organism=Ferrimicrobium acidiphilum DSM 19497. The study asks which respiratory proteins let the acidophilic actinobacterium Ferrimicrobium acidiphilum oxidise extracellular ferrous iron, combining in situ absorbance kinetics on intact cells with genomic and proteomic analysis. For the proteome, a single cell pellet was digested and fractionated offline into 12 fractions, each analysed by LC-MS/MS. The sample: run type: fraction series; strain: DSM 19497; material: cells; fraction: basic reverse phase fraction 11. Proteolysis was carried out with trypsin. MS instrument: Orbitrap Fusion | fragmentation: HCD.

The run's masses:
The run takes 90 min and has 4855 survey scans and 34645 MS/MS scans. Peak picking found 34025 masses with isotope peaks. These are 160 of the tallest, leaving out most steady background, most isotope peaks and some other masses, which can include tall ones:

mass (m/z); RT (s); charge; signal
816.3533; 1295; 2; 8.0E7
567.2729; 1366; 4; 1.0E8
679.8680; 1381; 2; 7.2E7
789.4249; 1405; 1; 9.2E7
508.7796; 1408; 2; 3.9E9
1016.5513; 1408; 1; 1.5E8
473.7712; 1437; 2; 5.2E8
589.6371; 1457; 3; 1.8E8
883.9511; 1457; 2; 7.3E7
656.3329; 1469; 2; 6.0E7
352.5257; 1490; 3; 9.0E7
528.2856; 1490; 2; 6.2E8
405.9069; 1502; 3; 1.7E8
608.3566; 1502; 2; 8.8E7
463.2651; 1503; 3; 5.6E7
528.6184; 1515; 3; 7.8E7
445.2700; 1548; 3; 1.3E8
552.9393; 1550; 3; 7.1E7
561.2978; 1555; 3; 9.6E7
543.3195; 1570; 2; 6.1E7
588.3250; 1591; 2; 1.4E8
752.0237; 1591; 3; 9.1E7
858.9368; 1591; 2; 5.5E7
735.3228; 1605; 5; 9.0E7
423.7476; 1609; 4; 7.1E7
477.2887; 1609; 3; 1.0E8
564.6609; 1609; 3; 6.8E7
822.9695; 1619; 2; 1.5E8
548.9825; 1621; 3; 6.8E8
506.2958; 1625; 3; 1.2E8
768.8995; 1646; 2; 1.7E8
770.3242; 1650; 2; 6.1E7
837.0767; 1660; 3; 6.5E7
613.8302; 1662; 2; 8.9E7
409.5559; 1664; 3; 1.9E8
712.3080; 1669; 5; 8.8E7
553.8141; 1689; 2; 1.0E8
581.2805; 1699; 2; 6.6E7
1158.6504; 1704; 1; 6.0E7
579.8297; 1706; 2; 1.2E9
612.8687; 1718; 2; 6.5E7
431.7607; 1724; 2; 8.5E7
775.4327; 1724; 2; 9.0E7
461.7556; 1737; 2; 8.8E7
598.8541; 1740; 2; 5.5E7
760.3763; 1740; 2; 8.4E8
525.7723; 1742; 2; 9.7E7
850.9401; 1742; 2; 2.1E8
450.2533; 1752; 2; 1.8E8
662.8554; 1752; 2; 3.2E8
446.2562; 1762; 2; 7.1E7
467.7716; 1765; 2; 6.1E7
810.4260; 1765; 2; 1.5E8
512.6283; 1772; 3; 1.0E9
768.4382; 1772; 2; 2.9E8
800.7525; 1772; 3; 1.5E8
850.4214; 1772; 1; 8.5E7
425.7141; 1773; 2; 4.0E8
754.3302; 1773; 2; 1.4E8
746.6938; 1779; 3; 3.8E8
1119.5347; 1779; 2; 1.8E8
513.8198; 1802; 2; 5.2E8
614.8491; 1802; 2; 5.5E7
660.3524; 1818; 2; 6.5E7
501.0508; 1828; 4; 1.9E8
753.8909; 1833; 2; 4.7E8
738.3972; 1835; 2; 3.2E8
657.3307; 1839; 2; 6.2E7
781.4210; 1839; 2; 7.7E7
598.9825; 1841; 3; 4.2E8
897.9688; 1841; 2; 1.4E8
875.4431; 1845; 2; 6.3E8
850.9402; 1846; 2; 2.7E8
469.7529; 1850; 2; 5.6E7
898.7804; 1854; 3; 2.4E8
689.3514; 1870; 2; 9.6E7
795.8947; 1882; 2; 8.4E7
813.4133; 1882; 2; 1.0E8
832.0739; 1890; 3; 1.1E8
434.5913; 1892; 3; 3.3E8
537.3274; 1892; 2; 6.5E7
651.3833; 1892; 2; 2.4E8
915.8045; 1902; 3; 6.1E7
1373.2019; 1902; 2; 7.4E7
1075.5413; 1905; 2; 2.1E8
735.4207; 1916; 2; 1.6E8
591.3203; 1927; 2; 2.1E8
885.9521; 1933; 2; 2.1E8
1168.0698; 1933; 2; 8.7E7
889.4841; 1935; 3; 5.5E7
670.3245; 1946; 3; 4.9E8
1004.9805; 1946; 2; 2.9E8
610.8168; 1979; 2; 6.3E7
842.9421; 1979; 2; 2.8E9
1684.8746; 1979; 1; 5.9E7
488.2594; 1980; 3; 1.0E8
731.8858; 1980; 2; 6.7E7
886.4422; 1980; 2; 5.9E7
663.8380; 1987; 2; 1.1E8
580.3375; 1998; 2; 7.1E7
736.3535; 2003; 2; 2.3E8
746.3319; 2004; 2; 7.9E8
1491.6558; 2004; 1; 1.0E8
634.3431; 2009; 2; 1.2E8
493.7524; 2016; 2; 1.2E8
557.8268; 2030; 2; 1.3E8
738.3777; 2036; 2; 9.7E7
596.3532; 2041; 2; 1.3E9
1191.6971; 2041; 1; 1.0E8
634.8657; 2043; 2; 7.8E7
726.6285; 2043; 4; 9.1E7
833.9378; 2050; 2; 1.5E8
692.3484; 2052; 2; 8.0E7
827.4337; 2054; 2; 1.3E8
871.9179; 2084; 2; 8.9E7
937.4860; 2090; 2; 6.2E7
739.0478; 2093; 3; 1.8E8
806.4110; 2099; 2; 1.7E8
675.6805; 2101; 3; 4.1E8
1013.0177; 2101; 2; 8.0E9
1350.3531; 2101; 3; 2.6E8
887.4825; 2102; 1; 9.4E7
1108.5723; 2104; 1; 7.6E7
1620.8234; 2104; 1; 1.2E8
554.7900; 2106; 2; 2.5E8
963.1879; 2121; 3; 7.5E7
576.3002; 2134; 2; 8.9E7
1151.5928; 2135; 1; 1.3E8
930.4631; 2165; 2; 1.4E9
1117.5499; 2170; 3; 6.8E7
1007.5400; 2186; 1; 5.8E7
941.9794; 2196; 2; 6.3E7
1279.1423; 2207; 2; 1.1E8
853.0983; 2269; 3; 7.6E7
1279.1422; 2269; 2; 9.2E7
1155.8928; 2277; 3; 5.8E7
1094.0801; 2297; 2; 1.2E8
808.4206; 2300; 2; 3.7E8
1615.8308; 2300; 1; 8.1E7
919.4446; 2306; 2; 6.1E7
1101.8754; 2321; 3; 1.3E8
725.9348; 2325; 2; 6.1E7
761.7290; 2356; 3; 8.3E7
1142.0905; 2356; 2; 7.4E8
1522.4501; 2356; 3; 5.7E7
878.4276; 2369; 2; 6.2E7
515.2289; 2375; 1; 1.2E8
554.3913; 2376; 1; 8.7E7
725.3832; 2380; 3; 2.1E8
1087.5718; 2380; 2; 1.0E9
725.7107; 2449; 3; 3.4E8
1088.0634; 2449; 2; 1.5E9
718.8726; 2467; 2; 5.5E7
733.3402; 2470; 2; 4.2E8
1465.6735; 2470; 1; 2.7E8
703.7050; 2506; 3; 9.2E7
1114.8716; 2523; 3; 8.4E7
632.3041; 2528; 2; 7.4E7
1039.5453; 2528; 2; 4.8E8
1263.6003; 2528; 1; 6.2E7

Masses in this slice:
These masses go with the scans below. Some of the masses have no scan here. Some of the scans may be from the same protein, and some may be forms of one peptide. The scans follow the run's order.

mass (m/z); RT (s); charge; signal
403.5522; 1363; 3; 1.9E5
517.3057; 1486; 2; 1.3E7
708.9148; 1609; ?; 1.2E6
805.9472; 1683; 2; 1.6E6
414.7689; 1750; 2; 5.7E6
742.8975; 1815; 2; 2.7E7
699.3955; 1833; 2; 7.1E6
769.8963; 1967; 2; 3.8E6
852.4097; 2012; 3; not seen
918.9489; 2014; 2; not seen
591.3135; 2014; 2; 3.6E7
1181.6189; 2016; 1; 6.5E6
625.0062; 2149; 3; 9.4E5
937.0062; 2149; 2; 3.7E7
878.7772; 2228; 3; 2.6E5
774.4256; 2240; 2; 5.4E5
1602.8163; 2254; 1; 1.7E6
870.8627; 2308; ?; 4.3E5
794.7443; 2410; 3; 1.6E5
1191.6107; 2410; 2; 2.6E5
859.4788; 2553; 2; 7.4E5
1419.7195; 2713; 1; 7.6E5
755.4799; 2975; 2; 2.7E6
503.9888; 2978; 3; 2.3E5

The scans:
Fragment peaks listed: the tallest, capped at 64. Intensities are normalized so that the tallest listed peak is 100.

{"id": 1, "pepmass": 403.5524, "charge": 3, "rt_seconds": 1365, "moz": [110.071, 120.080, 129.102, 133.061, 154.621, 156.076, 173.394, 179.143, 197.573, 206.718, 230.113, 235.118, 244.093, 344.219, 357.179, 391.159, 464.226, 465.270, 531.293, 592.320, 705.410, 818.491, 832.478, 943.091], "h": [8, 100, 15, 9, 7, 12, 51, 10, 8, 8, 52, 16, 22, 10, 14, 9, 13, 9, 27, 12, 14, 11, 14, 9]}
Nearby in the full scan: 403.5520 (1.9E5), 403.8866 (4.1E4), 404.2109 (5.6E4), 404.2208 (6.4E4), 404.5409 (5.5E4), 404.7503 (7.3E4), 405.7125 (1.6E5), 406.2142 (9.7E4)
Shortlist:
#1 FDQLLKPHPN - almost certain
What each peak is: 110.071 [imm H], 120.080 [imm F], 133.061 [y1], 230.113 [y2], 235.118 [internal PH], 244.093 [internal DQ], 357.179 [internal DQL], 391.159 [b3], 464.226 [y4], 465.270 [y8-NH3++], 531.293 [y9++], 592.320 [y5], 705.410 [y6], 818.491 [y7]

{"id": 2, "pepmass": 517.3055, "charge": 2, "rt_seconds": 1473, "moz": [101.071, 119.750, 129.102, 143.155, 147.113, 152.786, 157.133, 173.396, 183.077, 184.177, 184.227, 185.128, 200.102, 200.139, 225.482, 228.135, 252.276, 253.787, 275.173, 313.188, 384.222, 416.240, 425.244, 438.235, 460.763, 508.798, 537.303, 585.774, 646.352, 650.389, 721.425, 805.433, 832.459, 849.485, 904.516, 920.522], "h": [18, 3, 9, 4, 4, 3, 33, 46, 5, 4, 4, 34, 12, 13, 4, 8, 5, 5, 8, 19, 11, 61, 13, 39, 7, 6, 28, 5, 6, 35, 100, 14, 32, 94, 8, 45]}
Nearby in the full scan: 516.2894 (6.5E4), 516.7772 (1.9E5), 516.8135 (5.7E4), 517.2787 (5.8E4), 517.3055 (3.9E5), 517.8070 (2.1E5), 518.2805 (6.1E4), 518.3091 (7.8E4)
Shortlist:
#1 LAQALVYGAK - almost certain
What each peak is: 101.071 [imm Q], 129.102 [y1-H2O], 147.113 [y1], 157.133 [a2], 185.128 [b2], 200.102 [internal AQ], 200.139 [y2-H2O], 275.173 [y3], 313.188 [b3], 384.222 [b4], 425.244 [y8++], 438.235 [y4], 460.763 [y9++], 508.798 [prec-NH3++], 537.303 [y5], 650.389 [y6], 721.425 [y7], 832.459 [y8-NH3], 849.485 [y8], 920.522 [y9]

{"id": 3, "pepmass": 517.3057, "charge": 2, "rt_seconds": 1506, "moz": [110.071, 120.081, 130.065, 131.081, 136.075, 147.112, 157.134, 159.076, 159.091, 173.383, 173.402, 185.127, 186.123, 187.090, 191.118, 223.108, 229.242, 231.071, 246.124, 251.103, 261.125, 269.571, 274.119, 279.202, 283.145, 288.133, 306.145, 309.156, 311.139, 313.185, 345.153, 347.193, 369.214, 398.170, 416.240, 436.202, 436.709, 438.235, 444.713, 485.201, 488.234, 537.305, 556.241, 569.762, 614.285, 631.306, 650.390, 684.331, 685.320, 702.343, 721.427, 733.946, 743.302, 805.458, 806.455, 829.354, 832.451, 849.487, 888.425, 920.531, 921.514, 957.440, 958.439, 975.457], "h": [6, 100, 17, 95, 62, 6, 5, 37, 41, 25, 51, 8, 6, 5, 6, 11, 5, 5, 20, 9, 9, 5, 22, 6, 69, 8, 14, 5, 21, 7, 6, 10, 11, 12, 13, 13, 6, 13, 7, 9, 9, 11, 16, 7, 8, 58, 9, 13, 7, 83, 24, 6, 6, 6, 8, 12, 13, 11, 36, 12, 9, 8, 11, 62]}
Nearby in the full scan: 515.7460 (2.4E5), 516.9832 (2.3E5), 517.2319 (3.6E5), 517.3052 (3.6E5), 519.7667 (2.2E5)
Same precursor as scan 2. The peaks in common include that scan's b3, y1, y4, y5, y6, y7, y8 and y9.
Shortlist:
#1 LAQALVYGAK - highly likely
What each peak is: 136.075 [imm Y], 147.112 [y1], 157.134 [a2], 185.127 [b2], 313.185 [b3], 438.235 [y4], 537.305 [y5], 650.390 [y6], 721.427 [y7], 832.451 [y8-NH3], 849.487 [y8], 920.531 [y9]

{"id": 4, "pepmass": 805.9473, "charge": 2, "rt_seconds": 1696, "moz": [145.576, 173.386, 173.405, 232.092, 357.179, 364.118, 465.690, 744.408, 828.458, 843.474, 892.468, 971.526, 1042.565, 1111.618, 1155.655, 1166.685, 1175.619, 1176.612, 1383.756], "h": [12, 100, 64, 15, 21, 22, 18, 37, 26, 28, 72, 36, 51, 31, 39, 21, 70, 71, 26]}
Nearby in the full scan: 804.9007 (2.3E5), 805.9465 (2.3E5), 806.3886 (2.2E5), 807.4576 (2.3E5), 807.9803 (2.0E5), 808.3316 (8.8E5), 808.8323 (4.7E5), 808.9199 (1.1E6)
Shortlist:
#1 VQEVLAQVSANPTVR - almost certain
What each peak is: 357.179 [b3], 744.408 [y7], 843.474 [y8], 971.526 [y9], 1042.565 [y10], 1155.655 [y11], 1383.756 [y13]

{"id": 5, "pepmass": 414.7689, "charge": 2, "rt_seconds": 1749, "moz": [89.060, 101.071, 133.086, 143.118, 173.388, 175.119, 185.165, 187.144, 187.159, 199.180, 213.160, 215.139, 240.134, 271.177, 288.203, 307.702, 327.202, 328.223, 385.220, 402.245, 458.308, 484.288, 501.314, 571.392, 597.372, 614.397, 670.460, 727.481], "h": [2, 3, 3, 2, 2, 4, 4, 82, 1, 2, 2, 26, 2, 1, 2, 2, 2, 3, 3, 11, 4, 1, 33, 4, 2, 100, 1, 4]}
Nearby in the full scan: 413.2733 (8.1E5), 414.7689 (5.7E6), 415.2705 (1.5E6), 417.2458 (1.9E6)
Shortlist:
#1 TLLVNLR - almost certain
What each peak is: 175.119 [y1], 185.165 [internal LV-CO], 187.144 [a2], 213.160 [internal LV], 215.139 [b2], 271.177 [y2-NH3], 288.203 [y2], 307.702 [y5++], 327.202 [internal LVN], 328.223 [b3], 385.220 [y3-NH3], 402.245 [y3], 484.288 [y4-NH3], 501.314 [y4], 597.372 [y5-NH3], 614.397 [y5], 727.481 [y6]

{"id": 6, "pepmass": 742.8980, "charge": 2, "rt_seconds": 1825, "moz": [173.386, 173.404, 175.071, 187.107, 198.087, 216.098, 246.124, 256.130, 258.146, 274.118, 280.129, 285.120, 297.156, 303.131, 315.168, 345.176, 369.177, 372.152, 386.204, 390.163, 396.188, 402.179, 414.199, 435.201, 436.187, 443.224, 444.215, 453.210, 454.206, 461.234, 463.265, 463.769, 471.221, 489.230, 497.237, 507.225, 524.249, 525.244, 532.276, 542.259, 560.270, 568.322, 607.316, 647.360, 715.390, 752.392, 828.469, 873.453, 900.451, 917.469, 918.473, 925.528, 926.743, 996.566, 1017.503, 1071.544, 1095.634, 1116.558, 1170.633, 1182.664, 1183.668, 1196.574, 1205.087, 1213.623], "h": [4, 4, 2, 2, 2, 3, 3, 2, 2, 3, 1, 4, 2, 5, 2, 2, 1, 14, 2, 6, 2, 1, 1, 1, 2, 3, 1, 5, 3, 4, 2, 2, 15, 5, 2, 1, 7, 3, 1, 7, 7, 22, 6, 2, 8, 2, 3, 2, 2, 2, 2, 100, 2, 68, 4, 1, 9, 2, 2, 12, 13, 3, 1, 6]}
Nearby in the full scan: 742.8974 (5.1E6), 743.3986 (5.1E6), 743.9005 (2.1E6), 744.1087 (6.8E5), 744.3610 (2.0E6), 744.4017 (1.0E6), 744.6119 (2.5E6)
Shortlist:
#1 SSQSVAPLFPRPAAG - almost certain
What each peak is: 175.071 [b2], 187.107 [internal SV], 198.087 [internal SQ-H2O], 216.098 [internal SQ], 258.146 [internal SVA], 285.120 [b3-H2O], 297.156 [y4-H2O], 303.131 [b3], 315.168 [y4], 372.152 [b4-H2O], 386.204 [internal QSVA], 390.163 [b4], 461.234 [a5], 463.265 [y9++], 463.769 [y9++ isotope], 471.221 [b5-H2O], 489.230 [b5], 532.276 [a6], 542.259 [b6-H2O], 560.270 [b6], 568.322 [y6], 647.360 [y13-NH3++], 715.390 [y7], 752.392 [b8-H2O], 828.469 [y8], 900.451 [b9-NH3], 917.469 [b9], 918.473 [b9 isotope], 925.528 [y9], 996.566 [y10], 1095.634 [y11], 1170.633 [b11], 1182.664 [y12], 1183.668 [y12 isotope]

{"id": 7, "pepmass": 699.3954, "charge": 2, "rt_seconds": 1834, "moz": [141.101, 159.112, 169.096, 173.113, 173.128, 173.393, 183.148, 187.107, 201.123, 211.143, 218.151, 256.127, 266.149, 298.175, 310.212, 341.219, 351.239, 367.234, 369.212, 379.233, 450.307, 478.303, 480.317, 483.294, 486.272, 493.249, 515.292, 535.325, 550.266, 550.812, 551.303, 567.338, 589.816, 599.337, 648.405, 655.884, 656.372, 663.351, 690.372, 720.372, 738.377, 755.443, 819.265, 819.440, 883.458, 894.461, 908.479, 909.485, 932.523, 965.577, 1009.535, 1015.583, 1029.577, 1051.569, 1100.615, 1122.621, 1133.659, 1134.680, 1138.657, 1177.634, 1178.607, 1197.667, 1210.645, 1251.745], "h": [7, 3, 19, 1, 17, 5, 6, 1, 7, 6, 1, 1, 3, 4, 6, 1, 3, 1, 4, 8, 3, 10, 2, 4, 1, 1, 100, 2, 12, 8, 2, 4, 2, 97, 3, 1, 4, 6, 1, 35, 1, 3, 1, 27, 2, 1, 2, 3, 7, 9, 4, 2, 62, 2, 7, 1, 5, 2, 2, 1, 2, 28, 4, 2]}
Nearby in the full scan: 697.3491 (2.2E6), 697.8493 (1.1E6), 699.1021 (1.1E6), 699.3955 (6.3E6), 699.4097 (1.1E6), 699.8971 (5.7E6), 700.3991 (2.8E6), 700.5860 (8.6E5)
Shortlist:
#1 SIPAPIVGIGGM[+15.9949]AAK - almost certain
What each peak is: 141.101 [internal PA-CO], 169.096 [internal PA], 173.128 [a2], 183.148 [internal IP-CO], 201.123 [b2], 211.143 [internal IP], 218.151 [y2], 266.149 [internal PAP], 298.175 [b3], 310.212 [internal PIV], 341.219 [a4], 367.234 [internal PIVG], 369.212 [b4], 379.233 [internal IPAP], 478.303 [internal PAPIV], 480.317 [internal PIVGI], 483.294 [y11-CH4SO++], 493.249 [y5], 515.292 [y11++], 535.325 [internal PAPIVG], 550.266 [y6], 550.812 [y12++], 567.338 [y13-CH4SO++], 599.337 [y13++], 655.884 [y14++], 656.372 [y8-CH4SO], 663.351 [y7], 720.372 [y8], 755.443 [y9-CH4SO], 819.440 [y9], 932.523 [y10], 965.577 [y11-CH4SO], 1029.577 [y11], 1100.615 [y12], 1197.667 [y13]

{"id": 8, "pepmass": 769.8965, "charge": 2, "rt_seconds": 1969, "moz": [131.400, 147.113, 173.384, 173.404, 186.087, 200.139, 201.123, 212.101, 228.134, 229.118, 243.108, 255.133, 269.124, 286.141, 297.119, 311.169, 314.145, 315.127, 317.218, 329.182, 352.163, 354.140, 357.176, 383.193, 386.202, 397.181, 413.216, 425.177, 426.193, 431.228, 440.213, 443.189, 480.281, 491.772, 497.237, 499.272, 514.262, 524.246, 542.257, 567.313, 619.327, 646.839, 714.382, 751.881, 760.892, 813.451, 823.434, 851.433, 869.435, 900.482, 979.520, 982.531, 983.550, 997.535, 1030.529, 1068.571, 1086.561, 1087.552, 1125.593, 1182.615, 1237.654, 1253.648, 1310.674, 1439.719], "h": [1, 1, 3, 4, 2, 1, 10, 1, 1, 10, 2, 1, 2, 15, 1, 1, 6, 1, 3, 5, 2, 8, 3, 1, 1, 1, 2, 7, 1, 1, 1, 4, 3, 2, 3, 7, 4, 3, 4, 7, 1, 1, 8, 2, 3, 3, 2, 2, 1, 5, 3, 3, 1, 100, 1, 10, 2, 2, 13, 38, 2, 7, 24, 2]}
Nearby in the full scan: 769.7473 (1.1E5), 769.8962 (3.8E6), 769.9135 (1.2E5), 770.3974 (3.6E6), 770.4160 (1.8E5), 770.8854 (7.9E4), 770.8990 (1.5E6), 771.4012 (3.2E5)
Shortlist:
#1 VEGAGGAPSVFSYGLK - almost certain
What each peak is: 147.113 [y1], 186.087 [internal GAG], 201.123 [a2], 229.118 [b2], 243.108 [internal GAGG], 286.141 [b3], 317.218 [y3], 329.182 [a4], 357.176 [b4], 431.228 [internal PSVF], 480.281 [y4], 497.237 [internal VFSY], 499.272 [y9++], 514.262 [a7], 524.246 [b7-H2O], 542.257 [b7], 567.313 [y5], 646.839 [y14-H2O++], 714.382 [y6], 760.892 [prec-H2O++], 813.451 [y7], 900.482 [y8], 979.520 [y9-H2O], 997.535 [y9], 1068.571 [y10], 1125.593 [y11], 1182.615 [y12], 1253.648 [y13], 1310.674 [y14], 1439.719 [y15]

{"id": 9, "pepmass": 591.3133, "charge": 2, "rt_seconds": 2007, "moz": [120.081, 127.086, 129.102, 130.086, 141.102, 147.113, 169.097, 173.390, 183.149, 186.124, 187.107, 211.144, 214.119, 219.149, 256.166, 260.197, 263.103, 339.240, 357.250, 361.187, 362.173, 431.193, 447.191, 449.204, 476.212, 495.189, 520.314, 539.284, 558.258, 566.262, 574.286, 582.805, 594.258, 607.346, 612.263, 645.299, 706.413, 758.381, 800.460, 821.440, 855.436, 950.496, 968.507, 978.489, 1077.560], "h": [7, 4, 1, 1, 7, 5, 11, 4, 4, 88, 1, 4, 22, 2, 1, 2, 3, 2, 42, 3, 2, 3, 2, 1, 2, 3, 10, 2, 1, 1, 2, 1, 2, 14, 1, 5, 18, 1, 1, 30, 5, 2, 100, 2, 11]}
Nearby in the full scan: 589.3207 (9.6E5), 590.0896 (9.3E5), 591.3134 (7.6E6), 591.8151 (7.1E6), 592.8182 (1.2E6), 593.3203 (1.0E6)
Shortlist:
#1 NVFDVSYPIK - almost certain
What each peak is: 120.081 [imm F], 129.102 [y1-H2O], 130.086 [y1-NH3], 147.113 [y1], 169.097 [internal VS-H2O], 183.149 [internal PI-CO], 186.124 [a2], 187.107 [internal VS], 211.144 [internal PI], 214.119 [b2], 260.197 [y2], 263.103 [internal FD], 339.240 [y3-H2O], 357.250 [y3], 361.187 [b3], 362.173 [internal VFD], 449.204 [internal FDVS], 476.212 [b4], 520.314 [y4], 558.258 [b5-NH3], 582.805 [prec-NH3++], 607.346 [y5], 706.413 [y6], 821.440 [y7], 950.496 [y8-H2O], 968.507 [y8]

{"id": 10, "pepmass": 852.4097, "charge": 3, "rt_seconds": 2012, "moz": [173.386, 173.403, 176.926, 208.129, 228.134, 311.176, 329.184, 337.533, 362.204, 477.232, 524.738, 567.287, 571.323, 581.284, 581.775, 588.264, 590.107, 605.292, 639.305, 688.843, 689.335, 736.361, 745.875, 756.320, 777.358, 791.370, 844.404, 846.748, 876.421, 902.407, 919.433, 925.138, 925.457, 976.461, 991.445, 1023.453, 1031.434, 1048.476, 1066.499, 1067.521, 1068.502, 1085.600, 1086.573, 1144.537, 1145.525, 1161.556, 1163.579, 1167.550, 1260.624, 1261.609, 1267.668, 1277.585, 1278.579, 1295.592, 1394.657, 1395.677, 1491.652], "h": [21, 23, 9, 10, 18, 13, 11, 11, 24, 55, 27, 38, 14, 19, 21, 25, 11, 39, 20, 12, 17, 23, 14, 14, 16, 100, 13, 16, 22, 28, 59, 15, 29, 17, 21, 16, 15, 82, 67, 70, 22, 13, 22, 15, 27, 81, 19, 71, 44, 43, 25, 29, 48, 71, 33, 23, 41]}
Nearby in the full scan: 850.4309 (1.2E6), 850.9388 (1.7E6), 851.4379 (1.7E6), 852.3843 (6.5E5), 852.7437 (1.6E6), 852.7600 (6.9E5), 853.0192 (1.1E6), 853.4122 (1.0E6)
Shortlist:
#1 FNSKGENVDGIVQTFQWQN[+0.9840]GGTK - almost certain
What each peak is: 228.134 [internal VQ], 329.184 [internal VQT], 362.204 [y4], 477.232 [y5], 524.738 [b10++], 581.284 [b11++], 588.264 [y6-NH3], 605.292 [y6], 639.305 [y11-H2O++], 688.843 [y12-H2O++], 689.335 [y12-NH3++], 736.361 [b14-H2O++], 745.875 [y13-NH3++], 777.358 [b7], 791.370 [y7], 846.748 [prec-NH3+++], 876.421 [b8], 902.407 [y8-NH3], 919.433 [y8], 991.445 [b9], 1031.434 [b10-NH3], 1048.476 [b10], 1066.499 [y9], 1144.537 [b11-NH3], 1145.525 [b21-H2O++], 1161.556 [b11], 1167.550 [y10], 1260.624 [b12], 1277.585 [y11-H2O], 1278.579 [y11-NH3], 1295.592 [y11], 1394.657 [y12]

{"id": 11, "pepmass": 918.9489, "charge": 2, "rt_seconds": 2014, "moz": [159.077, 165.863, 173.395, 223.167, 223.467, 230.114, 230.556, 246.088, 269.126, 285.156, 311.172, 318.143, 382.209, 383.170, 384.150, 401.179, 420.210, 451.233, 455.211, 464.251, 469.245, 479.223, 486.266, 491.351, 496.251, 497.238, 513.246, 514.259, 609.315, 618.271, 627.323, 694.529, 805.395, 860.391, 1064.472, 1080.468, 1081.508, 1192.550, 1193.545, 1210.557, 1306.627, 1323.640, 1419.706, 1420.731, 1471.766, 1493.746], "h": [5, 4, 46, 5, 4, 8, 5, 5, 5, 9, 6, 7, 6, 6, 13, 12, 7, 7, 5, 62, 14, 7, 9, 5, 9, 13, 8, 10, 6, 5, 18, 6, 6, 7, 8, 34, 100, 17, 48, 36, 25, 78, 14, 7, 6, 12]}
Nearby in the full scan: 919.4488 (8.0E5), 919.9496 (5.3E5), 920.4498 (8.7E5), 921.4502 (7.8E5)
Shortlist:
#1 SAANGIIEPNGWYPGYK - almost certain
What each peak is: 159.077 [b2], 230.114 [b3], 269.126 [internal PNG], 285.156 [internal NGI], 318.143 [internal YPG], 383.170 [b5-H2O], 384.150 [b5-NH3], 401.179 [b5], 464.251 [y4], 486.266 [a6], 496.251 [b6-H2O], 497.238 [b6-NH3], 514.259 [b6], 618.271 [internal PNGWY], 1081.508 [y9], 1192.550 [y10-H2O], 1210.557 [y10], 1323.640 [y11], 1419.706 [y12-NH3], 1493.746 [y13]

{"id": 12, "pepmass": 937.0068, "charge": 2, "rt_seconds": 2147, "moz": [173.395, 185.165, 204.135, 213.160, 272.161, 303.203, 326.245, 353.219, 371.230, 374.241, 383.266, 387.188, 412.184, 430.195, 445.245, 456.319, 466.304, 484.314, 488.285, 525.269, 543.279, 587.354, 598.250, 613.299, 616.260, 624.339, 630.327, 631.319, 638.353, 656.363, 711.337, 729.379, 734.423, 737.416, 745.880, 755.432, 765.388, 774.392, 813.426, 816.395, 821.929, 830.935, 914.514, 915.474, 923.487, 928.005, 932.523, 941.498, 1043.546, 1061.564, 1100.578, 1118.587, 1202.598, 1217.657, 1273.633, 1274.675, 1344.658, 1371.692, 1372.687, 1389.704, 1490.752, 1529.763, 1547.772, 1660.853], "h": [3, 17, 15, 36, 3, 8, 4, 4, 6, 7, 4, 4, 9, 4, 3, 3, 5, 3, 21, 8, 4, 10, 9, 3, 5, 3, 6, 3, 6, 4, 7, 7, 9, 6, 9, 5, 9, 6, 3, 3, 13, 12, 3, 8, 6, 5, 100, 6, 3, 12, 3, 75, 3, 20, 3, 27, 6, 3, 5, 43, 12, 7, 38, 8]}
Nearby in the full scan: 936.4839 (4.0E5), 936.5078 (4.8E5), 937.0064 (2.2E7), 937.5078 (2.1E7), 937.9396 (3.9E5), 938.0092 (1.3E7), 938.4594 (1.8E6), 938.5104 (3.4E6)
Shortlist:
#1 VLIGTN[+0.9840]GVGEPTFVNAVGK - almost certain
What each peak is: 185.165 [a2], 204.135 [y2], 213.160 [b2], 272.161 [internal IGT], 303.203 [y3], 326.245 [b3], 374.241 [y4], 383.266 [b4], 387.188 [internal IGTN[+0.9840]], 445.245 [internal PTFV], 456.319 [a5], 466.304 [b5-H2O], 484.314 [b5], 488.285 [y5], 587.354 [y6], 630.327 [internal PTFVNA], 638.353 [b7-H2O], 656.363 [b7], 734.423 [y7], 737.416 [b8-H2O], 745.880 [y15++], 755.432 [b8], 765.388 [y16-H2O++], 774.392 [y16++], 821.929 [y17-H2O++], 830.935 [y17++], 914.514 [y9-H2O], 923.487 [b10-H2O], 928.005 [prec-H2O++], 932.523 [y9], 941.498 [b10], 1043.546 [y10-H2O], 1061.564 [y10], 1100.578 [y11-H2O], 1118.587 [y11], 1217.657 [y12], 1274.675 [y13], 1371.692 [y14-H2O], 1372.687 [y14-NH3], 1389.704 [y14], 1490.752 [y15], 1529.763 [y16-H2O], 1547.772 [y16], 1660.853 [y17]

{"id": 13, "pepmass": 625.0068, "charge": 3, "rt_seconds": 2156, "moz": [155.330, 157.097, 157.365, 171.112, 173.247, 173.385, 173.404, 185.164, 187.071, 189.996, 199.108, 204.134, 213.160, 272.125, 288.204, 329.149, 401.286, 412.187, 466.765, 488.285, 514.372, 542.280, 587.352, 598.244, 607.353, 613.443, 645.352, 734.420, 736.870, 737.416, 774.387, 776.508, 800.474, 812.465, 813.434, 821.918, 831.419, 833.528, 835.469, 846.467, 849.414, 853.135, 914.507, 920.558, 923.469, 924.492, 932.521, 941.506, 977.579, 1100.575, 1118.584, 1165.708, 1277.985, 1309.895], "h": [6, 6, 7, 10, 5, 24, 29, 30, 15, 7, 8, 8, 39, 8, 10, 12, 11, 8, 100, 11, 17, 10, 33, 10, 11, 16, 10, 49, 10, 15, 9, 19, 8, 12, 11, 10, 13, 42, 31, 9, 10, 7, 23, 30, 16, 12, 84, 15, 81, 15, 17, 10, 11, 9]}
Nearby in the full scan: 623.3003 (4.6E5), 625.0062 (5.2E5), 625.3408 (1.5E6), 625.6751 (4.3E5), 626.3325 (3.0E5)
The same neutral mass as scan 12, in a different charge state and at about the same time. Shared peaks include scan 12's b2, y2, y5, y6, y7, y9, y11 and y16++.
Shortlist:
#1 VLIGTN[+0.9840]GVGEPTFVNAVGK - highly likely
What each peak is: 157.097 [internal GV], 171.112 [internal IG], 185.164 [a2], 187.071 [internal GE], 199.108 [internal PT], 204.134 [y2], 213.160 [b2], 272.125 [internal N[+0.9840]GV], 329.149 [internal N[+0.9840]GVG], 466.765 [y9++], 488.285 [y5], 587.352 [y6], 734.420 [y7], 736.870 [y15-H2O++], 737.416 [b8-H2O], 774.387 [y16++], 835.469 [y8], 914.507 [y9-H2O], 932.521 [y9], 1100.575 [y11-H2O], 1118.584 [y11]

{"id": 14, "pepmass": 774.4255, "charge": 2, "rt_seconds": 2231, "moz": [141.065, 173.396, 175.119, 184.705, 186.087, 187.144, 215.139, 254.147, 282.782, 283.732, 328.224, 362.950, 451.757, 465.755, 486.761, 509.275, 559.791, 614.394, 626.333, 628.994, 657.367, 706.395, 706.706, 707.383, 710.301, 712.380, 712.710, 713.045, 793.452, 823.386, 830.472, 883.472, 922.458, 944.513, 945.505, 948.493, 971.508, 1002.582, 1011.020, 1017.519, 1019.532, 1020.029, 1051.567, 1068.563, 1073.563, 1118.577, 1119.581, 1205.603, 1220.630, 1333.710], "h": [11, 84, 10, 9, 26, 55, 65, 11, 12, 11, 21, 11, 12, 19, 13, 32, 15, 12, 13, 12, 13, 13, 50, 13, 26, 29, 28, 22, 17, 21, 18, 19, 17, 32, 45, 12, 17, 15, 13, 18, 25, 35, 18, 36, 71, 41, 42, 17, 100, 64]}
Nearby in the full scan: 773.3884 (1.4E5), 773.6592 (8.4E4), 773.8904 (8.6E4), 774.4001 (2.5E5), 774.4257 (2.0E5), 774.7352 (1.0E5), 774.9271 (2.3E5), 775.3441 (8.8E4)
Shortlist:
#1 TIIFQDSQ[+0.9840]VNLLR - highly likely
What each peak is: 175.119 [y1], 187.144 [a2], 215.139 [b2], 328.224 [b3], 614.394 [y5], 830.472 [y7], 945.505 [y8], 1073.563 [y9], 1220.630 [y10], 1333.710 [y11]

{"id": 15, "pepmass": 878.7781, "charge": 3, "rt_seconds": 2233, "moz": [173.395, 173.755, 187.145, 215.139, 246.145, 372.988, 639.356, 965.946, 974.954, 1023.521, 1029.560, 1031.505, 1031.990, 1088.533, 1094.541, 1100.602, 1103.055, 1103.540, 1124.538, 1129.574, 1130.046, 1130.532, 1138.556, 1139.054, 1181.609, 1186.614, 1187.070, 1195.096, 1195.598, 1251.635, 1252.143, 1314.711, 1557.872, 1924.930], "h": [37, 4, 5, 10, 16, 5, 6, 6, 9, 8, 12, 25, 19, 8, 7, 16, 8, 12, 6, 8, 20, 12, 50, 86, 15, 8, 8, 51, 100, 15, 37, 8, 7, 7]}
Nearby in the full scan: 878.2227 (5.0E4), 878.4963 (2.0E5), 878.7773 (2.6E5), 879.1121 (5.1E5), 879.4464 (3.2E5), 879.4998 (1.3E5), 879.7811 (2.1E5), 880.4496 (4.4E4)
Shortlist: unassigned

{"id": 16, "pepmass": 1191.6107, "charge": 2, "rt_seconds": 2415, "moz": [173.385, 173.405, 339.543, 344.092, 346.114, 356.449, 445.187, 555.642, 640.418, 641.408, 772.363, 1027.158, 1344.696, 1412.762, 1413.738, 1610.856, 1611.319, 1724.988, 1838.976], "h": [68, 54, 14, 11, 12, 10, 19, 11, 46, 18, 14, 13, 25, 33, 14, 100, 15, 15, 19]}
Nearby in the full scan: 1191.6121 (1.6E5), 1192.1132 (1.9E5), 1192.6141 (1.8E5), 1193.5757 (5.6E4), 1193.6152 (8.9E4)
Shortlist:
#1 GC[+57.0215]QVVDLPTPMASTGIDPVLVGR - highly likely
What each peak is: 346.114 [b3], 445.187 [b4], 640.418 [y6], 772.363 [b7], 1412.762 [y14], 1610.856 [y16], 1838.976 [y18]

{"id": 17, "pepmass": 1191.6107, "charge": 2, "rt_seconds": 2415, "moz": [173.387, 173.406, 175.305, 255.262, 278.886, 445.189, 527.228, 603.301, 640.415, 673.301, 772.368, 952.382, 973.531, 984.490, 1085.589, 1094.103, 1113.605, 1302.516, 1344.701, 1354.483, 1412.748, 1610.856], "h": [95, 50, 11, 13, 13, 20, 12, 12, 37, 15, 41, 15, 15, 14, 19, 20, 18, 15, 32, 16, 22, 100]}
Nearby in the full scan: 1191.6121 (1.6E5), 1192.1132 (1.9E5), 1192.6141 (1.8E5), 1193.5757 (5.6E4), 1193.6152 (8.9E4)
The same precursor as scan 16 and at about the same time. The peaks in common include that scan's b4, b7, y6, y14 and y16.
Shortlist:
#1 GC[+57.0215]QVVDLPTPMASTGIDPVLVGR - about even
What each peak is: 445.189 [b4], 527.228 [b5-NH3], 640.415 [y6], 772.368 [b7], 1113.605 [y11], 1412.748 [y14], 1610.856 [y16]

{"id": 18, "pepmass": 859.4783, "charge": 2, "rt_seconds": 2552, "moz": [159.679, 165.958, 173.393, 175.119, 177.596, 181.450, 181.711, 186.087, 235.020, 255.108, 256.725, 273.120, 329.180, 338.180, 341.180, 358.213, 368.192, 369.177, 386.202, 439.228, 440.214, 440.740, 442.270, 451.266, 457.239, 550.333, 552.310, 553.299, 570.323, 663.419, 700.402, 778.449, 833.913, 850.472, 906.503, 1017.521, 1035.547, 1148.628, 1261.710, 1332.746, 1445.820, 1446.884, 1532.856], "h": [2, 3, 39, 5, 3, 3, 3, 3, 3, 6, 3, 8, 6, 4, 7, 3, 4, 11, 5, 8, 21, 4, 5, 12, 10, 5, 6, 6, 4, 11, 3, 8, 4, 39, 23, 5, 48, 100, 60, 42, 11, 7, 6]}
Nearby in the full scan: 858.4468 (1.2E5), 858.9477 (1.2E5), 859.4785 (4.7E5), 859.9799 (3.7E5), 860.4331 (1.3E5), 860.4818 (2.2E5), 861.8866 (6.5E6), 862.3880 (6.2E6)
Shortlist:
#1 QGSLAILEQDLVLYR - almost certain
What each peak is: 175.119 [y1], 186.087 [b2], 255.108 [b3-H2O], 273.120 [b3], 329.180 [internal GSLA], 338.180 [y2], 368.192 [b4-H2O], 369.177 [b4-NH3], 386.202 [b4], 439.228 [b5-H2O], 440.214 [b5-NH3], 451.266 [y3], 457.239 [b5], 550.333 [y4], 552.310 [b6-H2O], 553.299 [b6-NH3], 570.323 [b6], 663.419 [y5], 778.449 [y6], 850.472 [prec-H2O++], 906.503 [y7], 1035.547 [y8], 1148.628 [y9], 1261.710 [y10], 1332.746 [y11], 1445.820 [y12], 1532.856 [y13]

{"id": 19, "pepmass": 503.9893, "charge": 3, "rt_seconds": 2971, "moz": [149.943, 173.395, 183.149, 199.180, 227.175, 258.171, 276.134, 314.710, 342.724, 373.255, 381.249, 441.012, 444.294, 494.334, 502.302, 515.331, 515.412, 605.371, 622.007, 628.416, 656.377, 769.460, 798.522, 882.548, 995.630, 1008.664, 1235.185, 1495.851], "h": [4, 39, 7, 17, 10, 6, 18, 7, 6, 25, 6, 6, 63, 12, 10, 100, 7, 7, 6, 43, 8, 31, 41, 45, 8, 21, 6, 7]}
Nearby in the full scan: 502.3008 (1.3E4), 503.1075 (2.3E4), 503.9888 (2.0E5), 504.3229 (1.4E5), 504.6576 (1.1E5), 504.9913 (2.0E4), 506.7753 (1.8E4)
Shortlist:
#1 LIFQPIGLLAAVVR - almost certain
What each peak is: 199.180 [a2], 227.175 [b2], 258.171 [y5++], 276.134 [internal FQ], 314.710 [y6++], 373.255 [y3], 381.249 [internal PIGL], 444.294 [y4], 494.334 [internal PIGLL], 502.302 [b4], 515.331 [y5], 628.416 [y6], 769.460 [b7], 798.522 [y8], 882.548 [b8], 995.630 [b9], 1008.664 [y10]

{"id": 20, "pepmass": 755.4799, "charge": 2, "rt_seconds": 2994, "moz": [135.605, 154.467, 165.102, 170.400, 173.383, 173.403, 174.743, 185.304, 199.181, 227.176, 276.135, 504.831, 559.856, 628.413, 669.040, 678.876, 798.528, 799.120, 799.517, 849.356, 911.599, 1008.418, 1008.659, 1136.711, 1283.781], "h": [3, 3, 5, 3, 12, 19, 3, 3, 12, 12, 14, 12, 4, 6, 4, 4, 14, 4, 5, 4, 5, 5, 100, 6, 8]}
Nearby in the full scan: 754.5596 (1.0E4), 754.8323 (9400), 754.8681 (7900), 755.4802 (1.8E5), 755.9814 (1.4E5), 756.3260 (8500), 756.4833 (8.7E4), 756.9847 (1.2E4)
Same neutral mass as scan 19, in a different charge state and at about the same time. Shared peaks include that scan's b2, y6, y8 and y10.
Shortlist:
#1 LIFQPIGLLAAVVR - highly likely
What each peak is: 199.181 [a2], 227.176 [b2], 276.135 [internal FQ], 504.831 [y10++], 628.413 [y6], 798.528 [y8], 911.599 [y9], 1008.659 [y10], 1136.711 [y11], 1283.781 [y12]

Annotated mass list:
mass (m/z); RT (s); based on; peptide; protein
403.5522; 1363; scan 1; FDQLLKPHPN; glnA1
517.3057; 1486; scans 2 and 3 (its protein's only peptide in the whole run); LAQALVYGAK; thrC (rests on one peptide)
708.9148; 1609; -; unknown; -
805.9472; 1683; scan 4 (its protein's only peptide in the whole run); VQEVLAQVSANPTVR; cmk (rests on one peptide)
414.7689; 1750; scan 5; TLLVNLR; glnA1
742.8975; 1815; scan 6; SSQSVAPLFPRPAAG; Leucine-binding protein domain-containing protein (A0A0D8FYA6)
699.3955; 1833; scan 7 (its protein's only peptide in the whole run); SIPAPIVGIGGM[+15.9949]AAK; Peptidase A4 family protein (A0A0D8FUN8) (rests on one peptide)
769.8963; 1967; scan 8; VEGAGGAPSVFSYGLK; Leucine-binding protein domain-containing protein (A0A0D8FYA6)
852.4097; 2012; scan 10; FNSKGENVDGIVQTFQWQN[+0.9840]GGTK; Leucine-binding protein domain-containing protein (A0A0D8FYA6)
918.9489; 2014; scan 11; SAANGIIEPNGWYPGYK; Leucine-binding protein domain-containing protein (A0A0D8FYA6)
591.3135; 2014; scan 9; NVFDVSYPIK; Leucine-binding protein domain-containing protein (A0A0D8FYA6)
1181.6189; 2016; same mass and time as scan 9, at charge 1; NVFDVSYPIK; Leucine-binding protein domain-containing protein (A0A0D8FYA6)
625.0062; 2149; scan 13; VLIGTN[+0.9840]GVGEPTFVNAVGK; Leucine-binding protein domain-containing protein (A0A0D8FYA6)
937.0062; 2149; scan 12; VLIGTN[+0.9840]GVGEPTFVNAVGK; Leucine-binding protein domain-containing protein (A0A0D8FYA6)
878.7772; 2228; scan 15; unknown; -
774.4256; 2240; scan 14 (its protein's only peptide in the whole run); TIIFQDSQ[+0.9840]VNLLR; Uncharacterized protein (A0A0D8FX99) (rests on one peptide)
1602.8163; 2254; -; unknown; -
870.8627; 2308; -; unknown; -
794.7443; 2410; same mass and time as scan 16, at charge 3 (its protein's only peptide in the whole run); GC[+57.0215]QVVDLPTPMASTGIDPVLVGR; asd (rests on one peptide)
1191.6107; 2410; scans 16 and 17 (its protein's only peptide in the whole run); GC[+57.0215]QVVDLPTPMASTGIDPVLVGR; asd (rests on one peptide)
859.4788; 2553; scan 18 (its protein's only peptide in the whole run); QGSLAILEQDLVLYR; epsJ (rests on one peptide)
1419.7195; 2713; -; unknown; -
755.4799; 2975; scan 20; LIFQPIGLLAAVVR; Uncharacterized protein (A0A0D8FY44)
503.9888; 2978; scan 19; LIFQPIGLLAAVVR; Uncharacterized protein (A0A0D8FY44)

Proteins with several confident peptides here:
- Scans 1 and 5: 2 peptides of Glutamine synthetase (glnA1, A0A0D8FVU3). These scans cover residues 112-121 and 182-188 of its 452 residues.
- Scans 6, 8, 9, 10, 11, 12 and 13: 6 peptides of Leucine-binding protein domain-containing protein (FEAC_09740, A0A0D8FYA6). These scans cover residues 150-175, 279-314, 384-406 and 414-428 of its 428 residues.